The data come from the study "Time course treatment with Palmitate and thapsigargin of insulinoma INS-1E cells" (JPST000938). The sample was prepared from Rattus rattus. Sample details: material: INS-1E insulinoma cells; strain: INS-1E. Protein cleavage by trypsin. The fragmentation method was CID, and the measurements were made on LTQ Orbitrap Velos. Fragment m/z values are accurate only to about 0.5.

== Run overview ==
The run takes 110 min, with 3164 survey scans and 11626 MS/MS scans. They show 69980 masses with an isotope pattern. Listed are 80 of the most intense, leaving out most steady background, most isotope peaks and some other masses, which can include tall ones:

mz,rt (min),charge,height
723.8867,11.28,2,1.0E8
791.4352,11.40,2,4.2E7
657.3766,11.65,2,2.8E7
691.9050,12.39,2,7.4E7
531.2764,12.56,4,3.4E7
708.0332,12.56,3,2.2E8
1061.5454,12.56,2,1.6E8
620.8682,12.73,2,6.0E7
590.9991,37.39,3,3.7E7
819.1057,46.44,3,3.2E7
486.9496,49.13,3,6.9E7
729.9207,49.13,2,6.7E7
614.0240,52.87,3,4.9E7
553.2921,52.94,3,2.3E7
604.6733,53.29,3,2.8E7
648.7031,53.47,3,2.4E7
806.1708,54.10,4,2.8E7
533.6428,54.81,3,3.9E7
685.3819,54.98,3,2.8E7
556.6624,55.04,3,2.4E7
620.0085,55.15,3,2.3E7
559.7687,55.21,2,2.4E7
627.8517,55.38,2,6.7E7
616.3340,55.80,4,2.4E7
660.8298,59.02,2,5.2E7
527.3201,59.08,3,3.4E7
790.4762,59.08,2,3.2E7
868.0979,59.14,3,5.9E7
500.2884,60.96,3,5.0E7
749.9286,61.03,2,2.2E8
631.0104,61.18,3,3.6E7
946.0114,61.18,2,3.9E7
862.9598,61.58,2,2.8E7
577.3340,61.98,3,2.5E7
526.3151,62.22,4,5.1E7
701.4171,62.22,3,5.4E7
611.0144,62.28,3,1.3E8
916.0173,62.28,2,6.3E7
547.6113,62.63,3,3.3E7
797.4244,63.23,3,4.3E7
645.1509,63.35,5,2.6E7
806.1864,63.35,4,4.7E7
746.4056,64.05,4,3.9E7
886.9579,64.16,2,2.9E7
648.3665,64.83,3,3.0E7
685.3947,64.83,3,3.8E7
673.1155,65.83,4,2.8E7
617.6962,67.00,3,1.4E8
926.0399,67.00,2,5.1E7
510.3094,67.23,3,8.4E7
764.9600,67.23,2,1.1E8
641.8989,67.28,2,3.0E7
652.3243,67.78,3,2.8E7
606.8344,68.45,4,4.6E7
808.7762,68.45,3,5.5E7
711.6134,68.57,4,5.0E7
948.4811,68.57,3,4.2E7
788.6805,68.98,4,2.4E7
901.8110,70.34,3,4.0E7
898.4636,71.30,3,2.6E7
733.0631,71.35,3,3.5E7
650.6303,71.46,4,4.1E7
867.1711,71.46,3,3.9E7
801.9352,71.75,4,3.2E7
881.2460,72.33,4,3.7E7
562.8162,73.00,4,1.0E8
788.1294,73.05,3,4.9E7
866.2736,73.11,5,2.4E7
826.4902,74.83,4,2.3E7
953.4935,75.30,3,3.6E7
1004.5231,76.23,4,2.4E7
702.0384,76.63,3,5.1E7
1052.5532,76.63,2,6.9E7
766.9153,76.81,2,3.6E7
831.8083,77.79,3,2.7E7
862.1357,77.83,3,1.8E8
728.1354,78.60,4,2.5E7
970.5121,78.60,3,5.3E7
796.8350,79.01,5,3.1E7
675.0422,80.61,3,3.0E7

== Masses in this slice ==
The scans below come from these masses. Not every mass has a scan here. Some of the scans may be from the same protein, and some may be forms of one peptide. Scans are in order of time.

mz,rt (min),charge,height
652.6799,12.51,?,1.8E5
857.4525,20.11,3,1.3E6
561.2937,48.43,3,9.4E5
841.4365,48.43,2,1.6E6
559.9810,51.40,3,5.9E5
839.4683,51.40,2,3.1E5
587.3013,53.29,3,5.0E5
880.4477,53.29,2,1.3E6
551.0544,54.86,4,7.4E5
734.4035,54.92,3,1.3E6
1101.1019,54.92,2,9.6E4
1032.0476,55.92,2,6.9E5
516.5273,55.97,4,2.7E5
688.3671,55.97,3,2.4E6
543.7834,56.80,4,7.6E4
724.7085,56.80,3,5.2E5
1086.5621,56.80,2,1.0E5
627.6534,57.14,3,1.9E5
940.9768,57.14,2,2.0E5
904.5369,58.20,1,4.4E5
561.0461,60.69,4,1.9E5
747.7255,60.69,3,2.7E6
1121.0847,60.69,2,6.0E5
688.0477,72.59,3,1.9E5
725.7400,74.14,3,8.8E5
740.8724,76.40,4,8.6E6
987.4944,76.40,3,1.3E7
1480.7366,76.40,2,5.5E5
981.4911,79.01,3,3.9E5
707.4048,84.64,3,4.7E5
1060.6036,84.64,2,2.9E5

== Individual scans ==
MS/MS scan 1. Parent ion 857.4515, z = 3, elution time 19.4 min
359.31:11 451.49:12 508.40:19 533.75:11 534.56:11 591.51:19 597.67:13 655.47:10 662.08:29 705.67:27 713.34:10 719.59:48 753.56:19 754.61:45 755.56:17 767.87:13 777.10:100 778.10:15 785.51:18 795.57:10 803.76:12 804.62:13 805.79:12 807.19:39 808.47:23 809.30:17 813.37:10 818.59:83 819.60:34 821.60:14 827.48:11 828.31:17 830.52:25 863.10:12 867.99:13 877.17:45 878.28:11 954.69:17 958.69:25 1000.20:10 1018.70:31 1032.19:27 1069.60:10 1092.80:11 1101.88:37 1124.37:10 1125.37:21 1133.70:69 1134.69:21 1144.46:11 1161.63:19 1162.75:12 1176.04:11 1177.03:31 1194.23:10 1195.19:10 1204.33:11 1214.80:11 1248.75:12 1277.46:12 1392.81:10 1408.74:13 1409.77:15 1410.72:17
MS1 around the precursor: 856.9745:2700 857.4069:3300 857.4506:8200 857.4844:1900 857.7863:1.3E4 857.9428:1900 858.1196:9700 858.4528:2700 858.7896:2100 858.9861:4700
Labelled peaks:
777.10 b8(2+)
818.59 y4
1133.70 y7
719.59 b7(2+)
877.17 b10(2+)
819.60 y4 isotope
1018.70 y6
662.08 b6(2+)
1032.19 b12(2+)
958.69 b11(2+)
1134.69 y7 isotope
508.40 y2
451.49 y1
1248.75 y8
827.48 b9(2+)
655.47 y3
Hits:
#1 (itraq8)-AK(itraq8)EEQQDDTVYM(ox)GK(itraq8): confident

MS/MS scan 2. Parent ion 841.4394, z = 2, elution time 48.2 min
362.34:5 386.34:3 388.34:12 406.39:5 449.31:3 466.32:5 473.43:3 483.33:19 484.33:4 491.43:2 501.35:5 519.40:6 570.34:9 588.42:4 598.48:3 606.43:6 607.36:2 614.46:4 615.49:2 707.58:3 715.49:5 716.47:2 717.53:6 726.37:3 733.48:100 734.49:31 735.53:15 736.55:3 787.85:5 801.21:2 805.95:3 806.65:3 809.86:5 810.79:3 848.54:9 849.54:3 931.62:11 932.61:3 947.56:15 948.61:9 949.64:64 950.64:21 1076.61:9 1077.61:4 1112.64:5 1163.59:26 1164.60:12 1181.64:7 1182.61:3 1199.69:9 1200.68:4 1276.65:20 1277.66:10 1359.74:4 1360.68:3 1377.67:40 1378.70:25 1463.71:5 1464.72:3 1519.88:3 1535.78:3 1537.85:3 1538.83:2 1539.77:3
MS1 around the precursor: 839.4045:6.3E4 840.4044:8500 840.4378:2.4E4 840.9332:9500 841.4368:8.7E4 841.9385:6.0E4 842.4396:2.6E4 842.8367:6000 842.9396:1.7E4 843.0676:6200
Labelled peaks:
733.48 y7
949.64 b6
734.49 y7 isotope
1163.59 y11
950.64 b6 isotope
1276.65 y12
483.33 y5
947.56 y9
735.53 b4
1164.60 y11 isotope
931.62 b6-H2O
1277.66 y12 isotope
948.61 y9 isotope
1199.69 b8
570.34 y6
848.54 y8
1076.61 y10
1181.64 b8-H2O
519.40 b2
606.43 b3
717.53 b4-H2O
1112.64 b7
466.32 y5-NH3
501.35 b2-H2O
406.39 b1
715.49 y7-H2O
484.33 y5 isotope
588.42 b3-H2O
1200.68 b8 isotope
1077.61 y10 isotope
1182.61 b8-H2O isotope
849.54 y8 isotope
932.61 b6-H2O isotope
806.65 a5
707.58 a4
736.55 b4 isotope
386.34 y4
607.36 b3 isotope
491.43 a2
Hits:
#1 (itraq8)-TLSEVDYSPGPGR: confident

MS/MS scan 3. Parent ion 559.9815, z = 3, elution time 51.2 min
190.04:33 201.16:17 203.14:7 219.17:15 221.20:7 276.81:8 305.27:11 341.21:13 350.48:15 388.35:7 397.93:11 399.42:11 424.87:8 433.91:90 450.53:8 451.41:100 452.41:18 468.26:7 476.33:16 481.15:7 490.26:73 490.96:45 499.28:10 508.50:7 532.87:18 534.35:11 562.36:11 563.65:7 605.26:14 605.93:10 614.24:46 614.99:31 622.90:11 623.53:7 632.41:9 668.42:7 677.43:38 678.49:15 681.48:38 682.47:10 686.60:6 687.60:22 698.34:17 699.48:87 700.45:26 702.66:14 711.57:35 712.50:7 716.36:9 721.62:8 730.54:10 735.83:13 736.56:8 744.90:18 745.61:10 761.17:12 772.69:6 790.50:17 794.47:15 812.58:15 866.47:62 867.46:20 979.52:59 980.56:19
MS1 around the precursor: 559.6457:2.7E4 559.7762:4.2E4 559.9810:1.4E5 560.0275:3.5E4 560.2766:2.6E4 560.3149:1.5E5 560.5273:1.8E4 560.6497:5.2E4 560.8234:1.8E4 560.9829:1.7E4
Labelled peaks:
451.41 y1
433.91 b4(2+)
699.48 y3
490.26 b5(2+)
866.47 b4
979.52 b5
614.24 b7(2+)
681.48 y3-H2O
190.04 b1
700.45 y3 isotope
687.60 y6(2+)
867.46 b4 isotope
980.56 b5 isotope
452.41 y1 isotope
744.90 y7(2+)
812.58 y4
350.48 y3(2+)
397.93 y4-H2O(2+)
622.90 y5(2+)
534.35 y2-H2O
424.87 b4-H2O(2+)
276.81 y2(2+)
Hits:
#1 (ac)-M(ox)DEK(itraq8)LFTK(itraq8): confident

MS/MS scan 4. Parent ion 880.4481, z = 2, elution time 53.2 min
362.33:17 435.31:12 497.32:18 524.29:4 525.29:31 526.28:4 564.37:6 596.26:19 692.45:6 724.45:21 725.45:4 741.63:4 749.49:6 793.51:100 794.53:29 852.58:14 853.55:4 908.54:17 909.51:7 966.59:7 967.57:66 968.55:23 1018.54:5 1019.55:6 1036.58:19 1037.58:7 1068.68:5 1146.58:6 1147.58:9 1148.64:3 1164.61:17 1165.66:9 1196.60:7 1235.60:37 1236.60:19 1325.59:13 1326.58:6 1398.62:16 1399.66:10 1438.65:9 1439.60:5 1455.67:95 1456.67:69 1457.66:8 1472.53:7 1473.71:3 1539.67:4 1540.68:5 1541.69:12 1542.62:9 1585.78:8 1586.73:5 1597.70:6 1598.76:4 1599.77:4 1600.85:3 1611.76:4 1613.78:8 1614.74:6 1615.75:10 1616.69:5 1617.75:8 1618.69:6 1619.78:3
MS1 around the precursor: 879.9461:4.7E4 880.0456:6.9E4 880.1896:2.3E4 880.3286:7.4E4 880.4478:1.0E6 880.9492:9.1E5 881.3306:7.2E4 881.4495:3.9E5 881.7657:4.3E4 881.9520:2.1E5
Labelled peaks:
793.51 y6
1455.67 b10-NH3
1456.67 b10-NH3 isotope
967.57 b6
1235.60 y10
525.29 b2
794.53 y6 isotope
968.55 b6 isotope
724.45 b4
1036.58 y8
596.26 b3
1236.60 y10 isotope
497.32 a2
908.54 y7
1164.61 y9
362.33 b1
1398.62 y11
852.58 b5
1325.59 b9
435.31 y3
1399.66 y11 isotope
1165.66 y9 isotope
1147.58 y9-NH3
1585.78 b11
1037.58 y8 isotope
909.51 y7 isotope
1196.60 b8
692.45 y5
1019.55 y8-NH3
1326.58 b9 isotope
1146.58 y9-H2O
564.37 y4
1018.54 y8-H2O
1068.68 b7
1586.73 b11 isotope
853.55 b5 isotope
526.28 b2 isotope
725.45 b4 isotope
1148.64 y9-NH3 isotope
Hits:
#1 (itraq8)-GYAQQDTQEFLR: confident

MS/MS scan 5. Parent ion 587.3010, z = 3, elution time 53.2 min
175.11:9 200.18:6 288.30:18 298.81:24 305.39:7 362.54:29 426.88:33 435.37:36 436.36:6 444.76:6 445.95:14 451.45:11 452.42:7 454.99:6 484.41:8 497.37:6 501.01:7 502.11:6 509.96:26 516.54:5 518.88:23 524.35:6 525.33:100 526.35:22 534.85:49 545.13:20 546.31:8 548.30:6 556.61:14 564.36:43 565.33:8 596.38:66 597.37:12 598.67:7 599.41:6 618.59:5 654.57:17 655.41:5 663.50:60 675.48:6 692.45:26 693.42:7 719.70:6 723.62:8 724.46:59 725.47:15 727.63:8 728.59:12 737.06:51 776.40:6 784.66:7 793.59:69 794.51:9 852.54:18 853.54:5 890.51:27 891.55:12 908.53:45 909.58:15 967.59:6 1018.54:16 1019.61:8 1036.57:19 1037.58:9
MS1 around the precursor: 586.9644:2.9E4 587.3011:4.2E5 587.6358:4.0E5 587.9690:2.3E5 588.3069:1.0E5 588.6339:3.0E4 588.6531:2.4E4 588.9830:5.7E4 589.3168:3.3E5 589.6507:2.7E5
Same neutral mass as scan 4, in a different charge state and at about the same time. Recurring here: that scan's b4, b5, b6, y3, y4, y5, y7 and y8.
Labelled peaks:
525.33 b2
793.59 b11(2+) or y6
596.38 b3
663.50 b9(2+)
724.46 b4
737.06 b10(2+)
534.85 b7(2+)
908.53 y7
564.36 y4
435.37 y3
426.88 b5(2+)
890.51 y7-H2O
692.45 y5
509.96 y8-H2O(2+)
298.81 b3(2+)
518.88 y8(2+)
526.35 b2 isotope
1036.57 y8
288.30 y2
852.54 b5
654.57 b9-H2O(2+)
1018.54 y8-H2O
909.58 y7 isotope
725.47 b4 isotope
445.95 y7-H2O(2+)
891.55 y7-H2O isotope
597.37 b3 isotope
175.11 y1
1037.58 y8 isotope
565.33 y4 isotope
1019.61 y8-H2O isotope
484.41 b6(2+)
693.42 y5 isotope
784.66 b11-H2O(2+)
675.48 y5-NH3
967.59 b6
436.36 y3 isotope
497.37 a2
454.99 y7(2+)
618.59 y10(2+)
853.54 b5 isotope
Hits:
#1 (itraq8)-GYAQQDTQEFLR: confident

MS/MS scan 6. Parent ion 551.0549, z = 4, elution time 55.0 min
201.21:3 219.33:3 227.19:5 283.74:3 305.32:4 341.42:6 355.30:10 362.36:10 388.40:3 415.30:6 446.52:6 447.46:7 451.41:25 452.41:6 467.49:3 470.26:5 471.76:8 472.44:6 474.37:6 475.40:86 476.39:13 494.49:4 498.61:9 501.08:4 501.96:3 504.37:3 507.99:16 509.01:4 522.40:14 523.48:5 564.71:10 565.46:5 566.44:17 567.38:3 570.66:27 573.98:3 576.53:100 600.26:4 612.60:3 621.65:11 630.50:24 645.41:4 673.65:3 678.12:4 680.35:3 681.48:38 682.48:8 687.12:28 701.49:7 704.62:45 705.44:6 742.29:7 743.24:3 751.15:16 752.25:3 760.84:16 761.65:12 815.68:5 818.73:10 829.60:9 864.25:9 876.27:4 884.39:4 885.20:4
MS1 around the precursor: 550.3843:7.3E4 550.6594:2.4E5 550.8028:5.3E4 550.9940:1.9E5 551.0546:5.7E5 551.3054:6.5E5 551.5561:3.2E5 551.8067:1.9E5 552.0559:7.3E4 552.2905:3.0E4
Labelled peaks:
576.53 y12(3+)
475.40 b2
704.62 b10(2+)
681.48 y3
687.12 y9(2+)
451.41 y1
630.50 y8(2+)
566.44 y2
751.15 y10(2+)
760.84 b11(2+)
476.39 b2 isotope
621.65 y8-H2O(2+)
362.36 b1
818.73 b12(2+)
829.60 b5
864.25 y12(2+)
682.48 y3 isotope
701.49 b4
447.46 a2
452.41 y1 isotope
815.68 y11(2+)
567.38 y2 isotope
Hits:
#1 (itraq8)-GLPEQLQEHAIDDK(itraq8): confident

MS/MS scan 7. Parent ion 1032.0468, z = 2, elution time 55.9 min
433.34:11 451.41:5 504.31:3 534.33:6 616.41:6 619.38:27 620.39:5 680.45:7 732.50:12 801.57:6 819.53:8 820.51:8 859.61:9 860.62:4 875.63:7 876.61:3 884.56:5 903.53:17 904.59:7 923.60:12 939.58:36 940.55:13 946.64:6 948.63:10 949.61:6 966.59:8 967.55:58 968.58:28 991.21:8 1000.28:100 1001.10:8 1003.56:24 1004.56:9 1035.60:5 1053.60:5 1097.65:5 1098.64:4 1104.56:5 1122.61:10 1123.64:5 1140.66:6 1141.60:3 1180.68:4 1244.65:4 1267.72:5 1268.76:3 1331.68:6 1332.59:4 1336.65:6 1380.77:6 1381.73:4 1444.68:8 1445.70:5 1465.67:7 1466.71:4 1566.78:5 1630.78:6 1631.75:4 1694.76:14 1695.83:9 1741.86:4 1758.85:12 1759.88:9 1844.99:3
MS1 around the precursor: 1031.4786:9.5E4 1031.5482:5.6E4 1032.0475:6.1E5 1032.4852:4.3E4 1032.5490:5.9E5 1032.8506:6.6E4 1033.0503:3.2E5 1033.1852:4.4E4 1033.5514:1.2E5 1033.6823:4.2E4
Labelled peaks:
619.38 b3
732.50 b4
923.60 y5
433.34 b1
948.63 b6-H2O
1122.61 b8-H2O
1444.68 y10
819.53 b5
966.59 b6
1465.67 b11
1140.66 b8
1336.65 b10
1331.68 y9
1630.78 y12
801.57 b5-H2O
1053.60 b7
1097.65 y7
451.41 y1
1445.70 y10 isotope
620.39 b3 isotope
1035.60 b7-H2O
1466.71 b11 isotope
1631.75 y12 isotope
1244.65 y8
1332.59 y9 isotope
1098.64 y7 isotope
504.31 b2
1141.60 b8 isotope
Hits:
#1 (itraq8)-QADLSFSSPVEM(ox)K(itraq8): confident

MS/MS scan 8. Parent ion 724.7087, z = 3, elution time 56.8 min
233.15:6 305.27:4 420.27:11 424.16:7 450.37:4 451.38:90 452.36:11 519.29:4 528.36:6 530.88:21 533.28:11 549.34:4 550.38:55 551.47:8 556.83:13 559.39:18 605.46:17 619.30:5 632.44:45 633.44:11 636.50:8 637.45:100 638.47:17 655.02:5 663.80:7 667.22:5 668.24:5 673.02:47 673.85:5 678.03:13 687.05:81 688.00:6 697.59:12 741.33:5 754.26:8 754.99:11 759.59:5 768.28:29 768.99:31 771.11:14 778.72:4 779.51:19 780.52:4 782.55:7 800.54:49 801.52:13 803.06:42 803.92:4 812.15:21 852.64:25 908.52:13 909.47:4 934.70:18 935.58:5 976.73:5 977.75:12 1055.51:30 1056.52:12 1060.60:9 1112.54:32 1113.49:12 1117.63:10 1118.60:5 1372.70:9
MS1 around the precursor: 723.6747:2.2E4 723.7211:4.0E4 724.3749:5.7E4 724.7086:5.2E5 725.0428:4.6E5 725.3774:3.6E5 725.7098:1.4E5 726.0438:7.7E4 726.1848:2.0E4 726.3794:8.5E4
Labelled peaks:
637.45 y3
451.38 y1
687.05 b9(2+)
550.38 y2
800.54 y4
632.44 b3
803.06 b11-H2O(2+)
1112.54 b7
1055.51 b6
768.28 b10(2+)
852.64 b12-H2O(2+)
530.88 y6(2+)
812.15 b11(2+)
779.51 b4
559.39 y7(2+)
605.46 b8(2+)
638.47 y3 isotope
771.11 y10(2+)
908.52 b5
678.03 b9-H2O(2+)
556.83 b7(2+)
801.52 y4 isotope
1113.49 b7 isotope
697.59 y9(2+)
1056.52 b6 isotope
633.44 b3 isotope
533.28 b2
452.36 y1 isotope
420.27 b1
1117.63 y7
1060.60 y6
1372.70 b9
551.47 y2 isotope
782.55 y4-H2O
528.36 b6(2+)
1118.60 y7 isotope
759.59 b10-H2O(2+)
519.29 b6-H2O(2+)
780.52 b4 isotope
909.47 b5 isotope
Hits:
#1 (itraq8)-DLVM(ox)EM(ox)GPYYSVK(itraq8): confident

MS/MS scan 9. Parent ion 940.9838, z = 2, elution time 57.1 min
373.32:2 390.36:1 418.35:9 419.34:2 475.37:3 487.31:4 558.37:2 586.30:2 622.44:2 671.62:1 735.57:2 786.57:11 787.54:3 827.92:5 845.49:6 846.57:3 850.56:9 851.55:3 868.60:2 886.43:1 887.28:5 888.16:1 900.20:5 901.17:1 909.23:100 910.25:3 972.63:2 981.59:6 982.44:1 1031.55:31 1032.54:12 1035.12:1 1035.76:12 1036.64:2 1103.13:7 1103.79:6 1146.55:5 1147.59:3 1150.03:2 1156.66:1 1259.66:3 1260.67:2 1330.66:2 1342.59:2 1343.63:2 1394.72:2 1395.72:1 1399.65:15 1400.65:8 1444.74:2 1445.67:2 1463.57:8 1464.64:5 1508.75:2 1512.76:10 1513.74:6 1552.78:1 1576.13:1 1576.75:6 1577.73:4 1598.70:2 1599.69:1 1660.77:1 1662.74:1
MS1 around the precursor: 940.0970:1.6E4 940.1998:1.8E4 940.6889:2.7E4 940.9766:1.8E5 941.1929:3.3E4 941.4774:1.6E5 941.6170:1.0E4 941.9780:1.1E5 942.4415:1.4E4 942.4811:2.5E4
Labelled peaks:
1031.55 y9
1032.54 y9 isotope
850.56 b5
418.35 b1
1463.57 y13
845.49 y7
1146.55 y10
1464.64 y13 isotope
487.31 y4
1147.59 y10 isotope
475.37 b2
1259.66 y11
851.55 b5 isotope
846.57 y7 isotope
1260.67 y11 isotope
586.30 y5
373.32 y3
1445.67 y13-H2O
1508.75 b11
419.34 b1 isotope
1394.72 b10
622.44 b3
1395.72 b10 isotope
390.36 a1
Hits:
#1 (itraq8)-IGM(ox)IDGEC(cam)VVNPTR: fairly confident

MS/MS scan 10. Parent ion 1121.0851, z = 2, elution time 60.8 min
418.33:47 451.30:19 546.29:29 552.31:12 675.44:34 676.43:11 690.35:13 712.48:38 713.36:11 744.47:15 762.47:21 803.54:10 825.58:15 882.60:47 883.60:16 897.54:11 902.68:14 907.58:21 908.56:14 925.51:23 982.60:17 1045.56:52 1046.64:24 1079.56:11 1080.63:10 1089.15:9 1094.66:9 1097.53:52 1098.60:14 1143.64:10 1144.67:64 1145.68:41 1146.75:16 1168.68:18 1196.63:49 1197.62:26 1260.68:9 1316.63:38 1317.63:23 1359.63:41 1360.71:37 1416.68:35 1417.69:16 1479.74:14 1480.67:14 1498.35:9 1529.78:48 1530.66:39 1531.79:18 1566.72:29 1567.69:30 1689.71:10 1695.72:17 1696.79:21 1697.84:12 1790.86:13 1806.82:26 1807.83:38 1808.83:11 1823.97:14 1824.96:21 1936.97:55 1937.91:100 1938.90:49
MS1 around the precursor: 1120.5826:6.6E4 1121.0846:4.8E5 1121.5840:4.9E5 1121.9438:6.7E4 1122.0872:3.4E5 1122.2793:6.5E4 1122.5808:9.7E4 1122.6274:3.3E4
Labelled peaks:
1144.67 y7
1097.53 b7
1045.56 y6
1196.63 b8
1529.78 b11
882.60 y5
418.33 b1
1145.68 y7 isotope
1359.63 b9
1530.66 b11 isotope
1316.63 y9
712.48 y3
1360.71 b9 isotope
1416.68 b10
675.44 b3
1567.69 y11 isotope
1566.72 y11
546.29 b2
1197.62 b8 isotope
1806.82 y13-NH3
1046.64 y6 isotope
925.51 b5
1317.63 y9 isotope
762.47 b4
907.58 b5-H2O
1696.79 y12 isotope
451.30 y1
982.60 b6
1695.72 y12
1417.69 b10 isotope
883.60 y5 isotope
744.47 b4-H2O
825.58 y4
1823.97 y13
1098.60 b7 isotope
1480.67 y10 isotope
1479.74 y10
1790.86 b13
552.31 y2
1079.56 b7-H2O
676.43 b3 isotope
897.54 a5
713.36 y3 isotope
1689.71 b12
1080.63 b7-H2O isotope
Hits:
#1 (itraq8)-IQESYGDVYGIC(cam)TK(itraq8): confident

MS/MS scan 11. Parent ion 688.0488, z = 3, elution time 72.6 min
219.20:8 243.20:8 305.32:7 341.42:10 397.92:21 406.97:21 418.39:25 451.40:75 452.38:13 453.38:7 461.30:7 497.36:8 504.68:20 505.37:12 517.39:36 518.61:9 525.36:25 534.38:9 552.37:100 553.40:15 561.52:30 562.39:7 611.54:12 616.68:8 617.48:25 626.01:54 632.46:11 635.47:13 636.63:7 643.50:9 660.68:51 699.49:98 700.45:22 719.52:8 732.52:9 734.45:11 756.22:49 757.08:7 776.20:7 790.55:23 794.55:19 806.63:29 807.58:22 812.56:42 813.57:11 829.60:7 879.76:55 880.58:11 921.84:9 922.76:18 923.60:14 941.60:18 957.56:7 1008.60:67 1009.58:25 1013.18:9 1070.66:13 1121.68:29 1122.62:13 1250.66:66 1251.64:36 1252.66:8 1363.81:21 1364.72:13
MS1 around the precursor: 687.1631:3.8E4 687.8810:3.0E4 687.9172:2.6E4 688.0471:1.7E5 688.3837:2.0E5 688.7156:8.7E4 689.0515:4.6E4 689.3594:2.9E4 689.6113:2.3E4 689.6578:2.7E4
Labelled peaks:
552.37 y2
699.49 y3
451.40 y1
1008.60 b6
1250.66 b8
626.01 b8(2+)
756.22 b10(2+)
812.56 y4
517.39 b2
1251.64 b8 isotope
561.52 b7(2+)
806.63 b11(2+)
1121.68 b7
418.39 b1
1009.58 b6 isotope
790.55 b5
700.45 y3 isotope
1363.81 b9
406.97 y4(2+)
504.68 b6(2+)
794.55 y4-H2O
941.60 y5
553.40 y2 isotope
1122.62 b7 isotope
452.38 y1 isotope
1364.72 b9 isotope
632.46 b3
813.57 y4 isotope
534.38 y2-H2O
719.52 b4
Hits:
#1 (itraq8)-LVDSAW(diox)LEIM(ox)TK(itraq8): fairly confident

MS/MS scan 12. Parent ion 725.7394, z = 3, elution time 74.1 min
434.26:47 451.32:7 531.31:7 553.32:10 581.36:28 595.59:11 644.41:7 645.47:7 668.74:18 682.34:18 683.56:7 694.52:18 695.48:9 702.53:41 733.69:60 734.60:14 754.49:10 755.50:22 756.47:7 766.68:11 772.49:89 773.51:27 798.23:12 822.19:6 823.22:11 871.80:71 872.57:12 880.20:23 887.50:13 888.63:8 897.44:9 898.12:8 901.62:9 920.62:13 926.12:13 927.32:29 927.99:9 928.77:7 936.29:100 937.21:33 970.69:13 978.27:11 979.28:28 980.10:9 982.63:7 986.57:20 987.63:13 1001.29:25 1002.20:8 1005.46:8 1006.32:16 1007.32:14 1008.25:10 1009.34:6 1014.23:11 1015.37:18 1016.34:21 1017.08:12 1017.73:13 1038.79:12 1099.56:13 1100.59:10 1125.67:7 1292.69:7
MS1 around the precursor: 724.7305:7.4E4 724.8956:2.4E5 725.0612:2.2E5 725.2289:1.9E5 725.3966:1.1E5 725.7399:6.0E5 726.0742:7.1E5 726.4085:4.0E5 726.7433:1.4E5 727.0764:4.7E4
Labelled peaks:
936.29 b13(2+)
772.49 y6
871.80 y14(2+)
733.69 y12(2+)
434.26 b1
702.53 b9(2+)
581.36 b2
773.51 y6 isotope
1001.29 b14(2+)
880.20 b12(2+)
986.57 y8
682.34 a3
920.62 b5
887.50 y7
987.63 y8 isotope
798.23 y13(2+)
595.59 b7(2+)
823.22 b11(2+)
766.68 b10(2+)
754.49 y6-H2O
553.32 a2
888.63 y7 isotope
644.41 y5
1125.67 y9-NH3
531.31 y4
Hits:
#1 (itraq8)-EFEPLLRVDQLNLER: confident

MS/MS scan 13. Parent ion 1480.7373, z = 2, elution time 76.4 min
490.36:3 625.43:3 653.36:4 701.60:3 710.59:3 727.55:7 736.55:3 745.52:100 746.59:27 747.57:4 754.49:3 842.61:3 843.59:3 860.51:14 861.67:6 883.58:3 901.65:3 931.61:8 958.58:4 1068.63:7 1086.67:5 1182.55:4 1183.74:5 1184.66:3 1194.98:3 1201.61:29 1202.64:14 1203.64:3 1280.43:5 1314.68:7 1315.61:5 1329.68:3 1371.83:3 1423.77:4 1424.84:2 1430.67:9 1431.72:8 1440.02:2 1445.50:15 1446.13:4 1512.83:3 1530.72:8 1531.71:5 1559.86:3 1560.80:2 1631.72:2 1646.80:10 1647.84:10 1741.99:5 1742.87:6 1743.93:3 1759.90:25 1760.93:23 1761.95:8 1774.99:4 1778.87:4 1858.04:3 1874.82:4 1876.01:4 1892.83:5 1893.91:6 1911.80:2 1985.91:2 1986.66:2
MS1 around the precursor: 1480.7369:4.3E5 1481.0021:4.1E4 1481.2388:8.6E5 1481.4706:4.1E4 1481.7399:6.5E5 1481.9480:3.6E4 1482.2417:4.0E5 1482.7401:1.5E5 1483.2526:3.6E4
Labelled peaks:
745.52 y7
1201.61 b9
746.59 y7 isotope
1759.90 y16
1760.93 y16 isotope
1202.64 b9 isotope
860.51 y8
1647.84 y15 isotope
1646.80 y15
1430.67 y13
931.61 y9
1530.72 b12
1431.72 y13 isotope
727.55 y7-H2O
1314.68 b10
1893.91 b15 isotope
861.67 y8 isotope
1742.87 y16-NH3
1086.67 b8
1315.61 b10 isotope
1741.99 y16-H2O
1183.74 b9-H2O
1531.71 b12 isotope
1892.83 b15
653.36 b4
1182.55 y11
958.58 b7
1778.87 b14
736.55 b5-H2O
1743.93 y16-NH3 isotope
754.49 b5
1329.68 y12
490.36 b3
625.43 a4
1559.86 y14
1512.83 b12-H2O
883.58 b6-H2O
901.65 b6
1985.91 y18-NH3
1560.80 y14 isotope
1631.72 b13
Hits:
#1 (itraq8)-GAGYTFGQDISETFNHAN(deam)GLTLVSR: fairly confident

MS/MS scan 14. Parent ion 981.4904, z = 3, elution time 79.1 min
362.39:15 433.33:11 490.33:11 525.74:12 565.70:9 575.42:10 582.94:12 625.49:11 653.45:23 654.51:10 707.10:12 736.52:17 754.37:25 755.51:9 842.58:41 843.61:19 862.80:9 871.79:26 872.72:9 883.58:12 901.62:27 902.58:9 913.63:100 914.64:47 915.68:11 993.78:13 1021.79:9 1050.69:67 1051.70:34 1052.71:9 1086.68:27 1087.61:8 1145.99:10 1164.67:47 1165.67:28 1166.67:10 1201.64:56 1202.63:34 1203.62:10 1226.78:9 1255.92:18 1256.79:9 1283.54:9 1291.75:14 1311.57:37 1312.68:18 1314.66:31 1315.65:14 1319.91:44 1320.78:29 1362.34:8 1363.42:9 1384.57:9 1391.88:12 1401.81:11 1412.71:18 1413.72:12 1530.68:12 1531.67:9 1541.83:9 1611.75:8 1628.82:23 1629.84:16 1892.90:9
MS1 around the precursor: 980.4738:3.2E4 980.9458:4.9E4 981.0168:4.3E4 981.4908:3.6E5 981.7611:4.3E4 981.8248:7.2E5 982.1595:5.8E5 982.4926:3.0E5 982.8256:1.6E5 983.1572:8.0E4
Against scan 13, this peptide measures about 18.01 Da lighter. Shared peaks include that scan's b4, b5, b6, b8, b9, b10, b12 and b15. Moved by the same mass: that scan's y8 to 842.58, y9 to 913.63, y11 to 1164.67, y12 to 1311.57, y13 to 1412.71.
Labelled peaks:
913.63 y9
1050.69 y10
1201.64 b9
1164.67 y11
914.64 y9 isotope
842.58 y8
1311.57 y12
1202.63 b9 isotope
1051.70 y10 isotope
1314.66 b10
1165.67 y11 isotope
1086.68 b8
901.62 b6
871.79 y16(2+)
754.37 b5
1628.82 y15
653.45 b4
843.61 y8 isotope
1412.71 y13
1312.68 y12 isotope
1255.92 y23(2+)
736.52 b5-H2O
1629.84 y15 isotope
362.39 b1
1315.65 b10 isotope
525.74 y10(2+)
1413.72 y13 isotope
1530.68 b12
707.10 y13(2+)
582.94 y11(2+)
883.58 b6-H2O
433.33 b2
490.33 b3
1401.81 b11
625.49 a4
654.51 b4 isotope
575.42 y5
1145.99 y21(2+)
1384.57 b24(2+) or b11-NH3
1892.90 b15
1021.79 y19(2+)
902.58 b6 isotope
1531.67 b12 isotope
1541.83 y14
755.51 b5 isotope
1087.61 b8 isotope
Hits:
#1 (itraq8)-GAGYTFGQDISETFNHAN(-nh3)GLTLVSR: leaning

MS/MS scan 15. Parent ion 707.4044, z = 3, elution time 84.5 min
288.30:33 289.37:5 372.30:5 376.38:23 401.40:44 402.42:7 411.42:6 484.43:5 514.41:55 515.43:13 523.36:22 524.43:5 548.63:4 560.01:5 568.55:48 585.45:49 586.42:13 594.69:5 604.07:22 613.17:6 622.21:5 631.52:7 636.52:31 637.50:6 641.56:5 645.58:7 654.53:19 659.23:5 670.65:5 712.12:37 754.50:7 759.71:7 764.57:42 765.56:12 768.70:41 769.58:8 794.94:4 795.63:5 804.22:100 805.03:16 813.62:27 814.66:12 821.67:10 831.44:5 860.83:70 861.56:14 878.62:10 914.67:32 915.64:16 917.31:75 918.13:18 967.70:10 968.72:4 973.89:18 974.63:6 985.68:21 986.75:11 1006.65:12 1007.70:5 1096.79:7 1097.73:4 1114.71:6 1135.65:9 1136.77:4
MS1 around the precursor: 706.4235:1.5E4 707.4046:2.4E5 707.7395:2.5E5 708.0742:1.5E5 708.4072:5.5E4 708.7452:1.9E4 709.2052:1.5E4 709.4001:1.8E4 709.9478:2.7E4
Labelled peaks:
804.22 b13(2+)
917.31 b15(2+)
860.83 b14(2+)
514.41 y4
585.45 y5
568.55 b8(2+)
401.40 y3
764.57 b4
768.70 b12(2+)
712.12 b11(2+)
288.30 y2
914.67 y8
636.52 b3
813.62 y7
376.38 b1
604.07 b9(2+)
523.36 b2
985.68 y9
654.53 b10(2+)
973.89 b16(2+)
915.64 y8 isotope
861.56 b6-NH3
586.42 y5 isotope
515.43 y4 isotope
765.56 b4 isotope
1006.65 b7
814.66 y7 isotope
986.75 y9 isotope
878.62 b6
967.70 y9-H2O
821.67 b5
1135.65 b8
402.42 y3 isotope
645.58 b10-H2O(2+)
1114.71 y10
637.50 b3 isotope
484.43 y9-H2O(2+)
622.21 y11(2+)
641.56 y12-H2O(2+)
524.43 b2 isotope
1007.70 b7 isotope
1136.77 b8 isotope
Hits:
#1 (itraq8)-AFLQGGQEATDIALLLR: confident

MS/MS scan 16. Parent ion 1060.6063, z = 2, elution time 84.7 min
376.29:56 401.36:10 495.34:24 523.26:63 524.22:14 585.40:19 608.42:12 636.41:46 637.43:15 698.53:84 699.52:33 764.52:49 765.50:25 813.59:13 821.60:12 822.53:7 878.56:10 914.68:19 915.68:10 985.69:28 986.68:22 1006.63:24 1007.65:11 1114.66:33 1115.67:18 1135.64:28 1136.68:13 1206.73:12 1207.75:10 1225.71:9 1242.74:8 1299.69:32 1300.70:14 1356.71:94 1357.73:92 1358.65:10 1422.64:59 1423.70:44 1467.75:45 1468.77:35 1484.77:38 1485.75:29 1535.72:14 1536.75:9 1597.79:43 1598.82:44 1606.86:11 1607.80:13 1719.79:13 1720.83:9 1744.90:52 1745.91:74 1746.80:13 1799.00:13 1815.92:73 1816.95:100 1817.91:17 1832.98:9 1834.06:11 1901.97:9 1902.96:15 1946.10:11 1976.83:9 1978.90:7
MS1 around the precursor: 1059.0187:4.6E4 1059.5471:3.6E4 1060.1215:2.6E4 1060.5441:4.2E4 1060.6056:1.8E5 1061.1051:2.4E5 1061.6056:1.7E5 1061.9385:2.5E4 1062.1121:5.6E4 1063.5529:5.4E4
The same neutral mass as scan 15, at another charge and at about the same time. Shared peaks include scan 15's b7, b8, y3, y5, y7, y8, y9 and y10.
Labelled peaks:
1816.95 b15-NH3 isotope
1356.71 y13
1357.73 y13 isotope
698.53 y6
1815.92 b15-NH3
523.26 b2
1422.64 b11
376.29 b1
1744.90 y16
764.52 b4
636.41 b3
1467.75 y14-NH3
1423.70 b11 isotope
1598.82 y15 isotope
1597.79 y15
1484.77 y14
1468.77 y14-NH3 isotope
699.52 y6 isotope
1114.66 y10
1299.69 y12
1485.75 y14 isotope
985.69 y9
1135.64 b8
765.50 b4 isotope
495.34 a2
1006.63 b7
986.68 y9 isotope
914.68 y8
585.40 y5
1115.67 y10 isotope
637.43 b3 isotope
1535.72 b12
524.22 b2 isotope
1300.70 y12 isotope
1136.68 b8 isotope
813.59 y7
1719.79 b14
1607.80 b13 isotope
608.42 a3
1206.73 b9
821.60 b5
1946.10 b16
1007.65 b7 isotope
1606.86 b13
1834.06 b15 isotope
1207.75 b9 isotope
401.36 y3
878.56 b6
915.68 y8 isotope
1832.98 b15
1720.83 b14 isotope
1225.71 y11-NH3
1536.75 b12 isotope
1242.74 y11
822.53 b5 isotope
Hits:
#1 (itraq8)-AFLQGGQEATDIALLLR: confident

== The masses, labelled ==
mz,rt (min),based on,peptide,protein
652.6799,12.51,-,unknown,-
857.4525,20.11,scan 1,(itraq8)-AK(itraq8)EEQQDDTVYM(ox)GK(itraq8),Dctn1
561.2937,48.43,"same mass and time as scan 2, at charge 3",(itraq8)-TLSEVDYSPGPGR,Inppl1
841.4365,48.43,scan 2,(itraq8)-TLSEVDYSPGPGR,Inppl1
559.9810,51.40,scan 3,(ac)-M(ox)DEK(itraq8)LFTK(itraq8),Ppp2ca
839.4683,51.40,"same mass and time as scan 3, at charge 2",(ac)-M(ox)DEK(itraq8)LFTK(itraq8),Ppp2ca
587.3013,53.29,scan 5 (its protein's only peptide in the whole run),(itraq8)-GYAQQDTQEFLR,Usp20 (rests on one peptide)
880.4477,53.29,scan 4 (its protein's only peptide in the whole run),(itraq8)-GYAQQDTQEFLR,Usp20 (rests on one peptide)
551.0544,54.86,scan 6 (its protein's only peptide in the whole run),(itraq8)-GLPEQLQEHAIDDK(itraq8),a variant or close relative of Safb (rests on one peptide)
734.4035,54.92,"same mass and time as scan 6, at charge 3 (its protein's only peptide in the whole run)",(itraq8)-GLPEQLQEHAIDDK(itraq8),a variant or close relative of Safb (rests on one peptide)
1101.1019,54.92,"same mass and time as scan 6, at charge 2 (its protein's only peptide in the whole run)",(itraq8)-GLPEQLQEHAIDDK(itraq8),a variant or close relative of Safb (rests on one peptide)
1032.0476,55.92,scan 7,(itraq8)-QADLSFSSPVEM(ox)K(itraq8),Hnrnpc
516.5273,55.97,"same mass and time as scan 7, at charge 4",(itraq8)-QADLSFSSPVEM(ox)K(itraq8),Hnrnpc
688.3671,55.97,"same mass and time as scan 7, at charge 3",(itraq8)-QADLSFSSPVEM(ox)K(itraq8),Hnrnpc
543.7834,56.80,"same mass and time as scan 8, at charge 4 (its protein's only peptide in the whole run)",(itraq8)-DLVM(ox)EM(ox)GPYYSVK(itraq8),Rpp40 (rests on one peptide)
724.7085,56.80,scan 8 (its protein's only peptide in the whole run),(itraq8)-DLVM(ox)EM(ox)GPYYSVK(itraq8),Rpp40 (rests on one peptide)
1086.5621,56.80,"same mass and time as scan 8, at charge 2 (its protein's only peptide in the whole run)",(itraq8)-DLVM(ox)EM(ox)GPYYSVK(itraq8),Rpp40 (rests on one peptide)
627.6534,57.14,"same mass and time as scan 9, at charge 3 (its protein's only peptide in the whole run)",(itraq8)-IGM(ox)IDGEC(cam)VVNPTR,Pnpt1 (rests on one peptide)
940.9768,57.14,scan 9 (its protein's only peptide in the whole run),(itraq8)-IGM(ox)IDGEC(cam)VVNPTR,Pnpt1 (rests on one peptide)
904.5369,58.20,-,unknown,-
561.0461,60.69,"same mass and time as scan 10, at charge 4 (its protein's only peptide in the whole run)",(itraq8)-IQESYGDVYGIC(cam)TK(itraq8),Atp2b1 (rests on one peptide)
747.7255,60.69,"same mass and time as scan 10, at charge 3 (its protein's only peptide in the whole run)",(itraq8)-IQESYGDVYGIC(cam)TK(itraq8),Atp2b1 (rests on one peptide)
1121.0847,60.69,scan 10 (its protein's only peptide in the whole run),(itraq8)-IQESYGDVYGIC(cam)TK(itraq8),Atp2b1 (rests on one peptide)
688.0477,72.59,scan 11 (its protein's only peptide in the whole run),(itraq8)-LVDSAW(diox)LEIM(ox)TK(itraq8),Baz1b (rests on one peptide)
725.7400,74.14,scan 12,(itraq8)-EFEPLLRVDQLNLER,Inppl1
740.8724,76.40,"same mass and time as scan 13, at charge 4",(itraq8)-GAGYTFGQDISETFNHAN(deam)GLTLVSR,Ppp2ca (or a close relative)
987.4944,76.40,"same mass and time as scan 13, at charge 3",(itraq8)-GAGYTFGQDISETFNHAN(deam)GLTLVSR,Ppp2ca (or a close relative)
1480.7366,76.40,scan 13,(itraq8)-GAGYTFGQDISETFNHAN(deam)GLTLVSR,Ppp2ca (or a close relative)
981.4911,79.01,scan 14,(itraq8)-GAGYTFGQDISETFNHAN(-nh3)GLTLVSR (uncertain),"Ppp2ca (or a close relative), if the peptide is right"
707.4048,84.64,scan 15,(itraq8)-AFLQGGQEATDIALLLR,Dctn1
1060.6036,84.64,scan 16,(itraq8)-AFLQGGQEATDIALLLR,Dctn1

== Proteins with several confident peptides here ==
- Scans 1, 15 and 16: 2 peptides of Dynactin subunit 1 (Dctn1, P28023, Rattus norvegicus). These scans cover residues 768-784 and 1236-1249 of its 1280 residues.
- Scans 2 and 12: 2 peptides of Phosphatidylinositol 3,4,5-trisphosphate 5-phosphatase 2 (Inppl1, Q9WVR3, Rattus norvegicus). These scans cover residues 628-642 and 1130-1142 of its 1257 residues.
- Scans 3 and 13: 2 peptides of Serine/threonine-protein phosphatase 2A catalytic subunit alpha isoform (Ppp2ca, P63331, Rattus norvegicus). These scans cover residues 1-8 and 215-239 of its 309 residues. 1 of the peptides could also come from a close relative. Scan 14 may belong here too.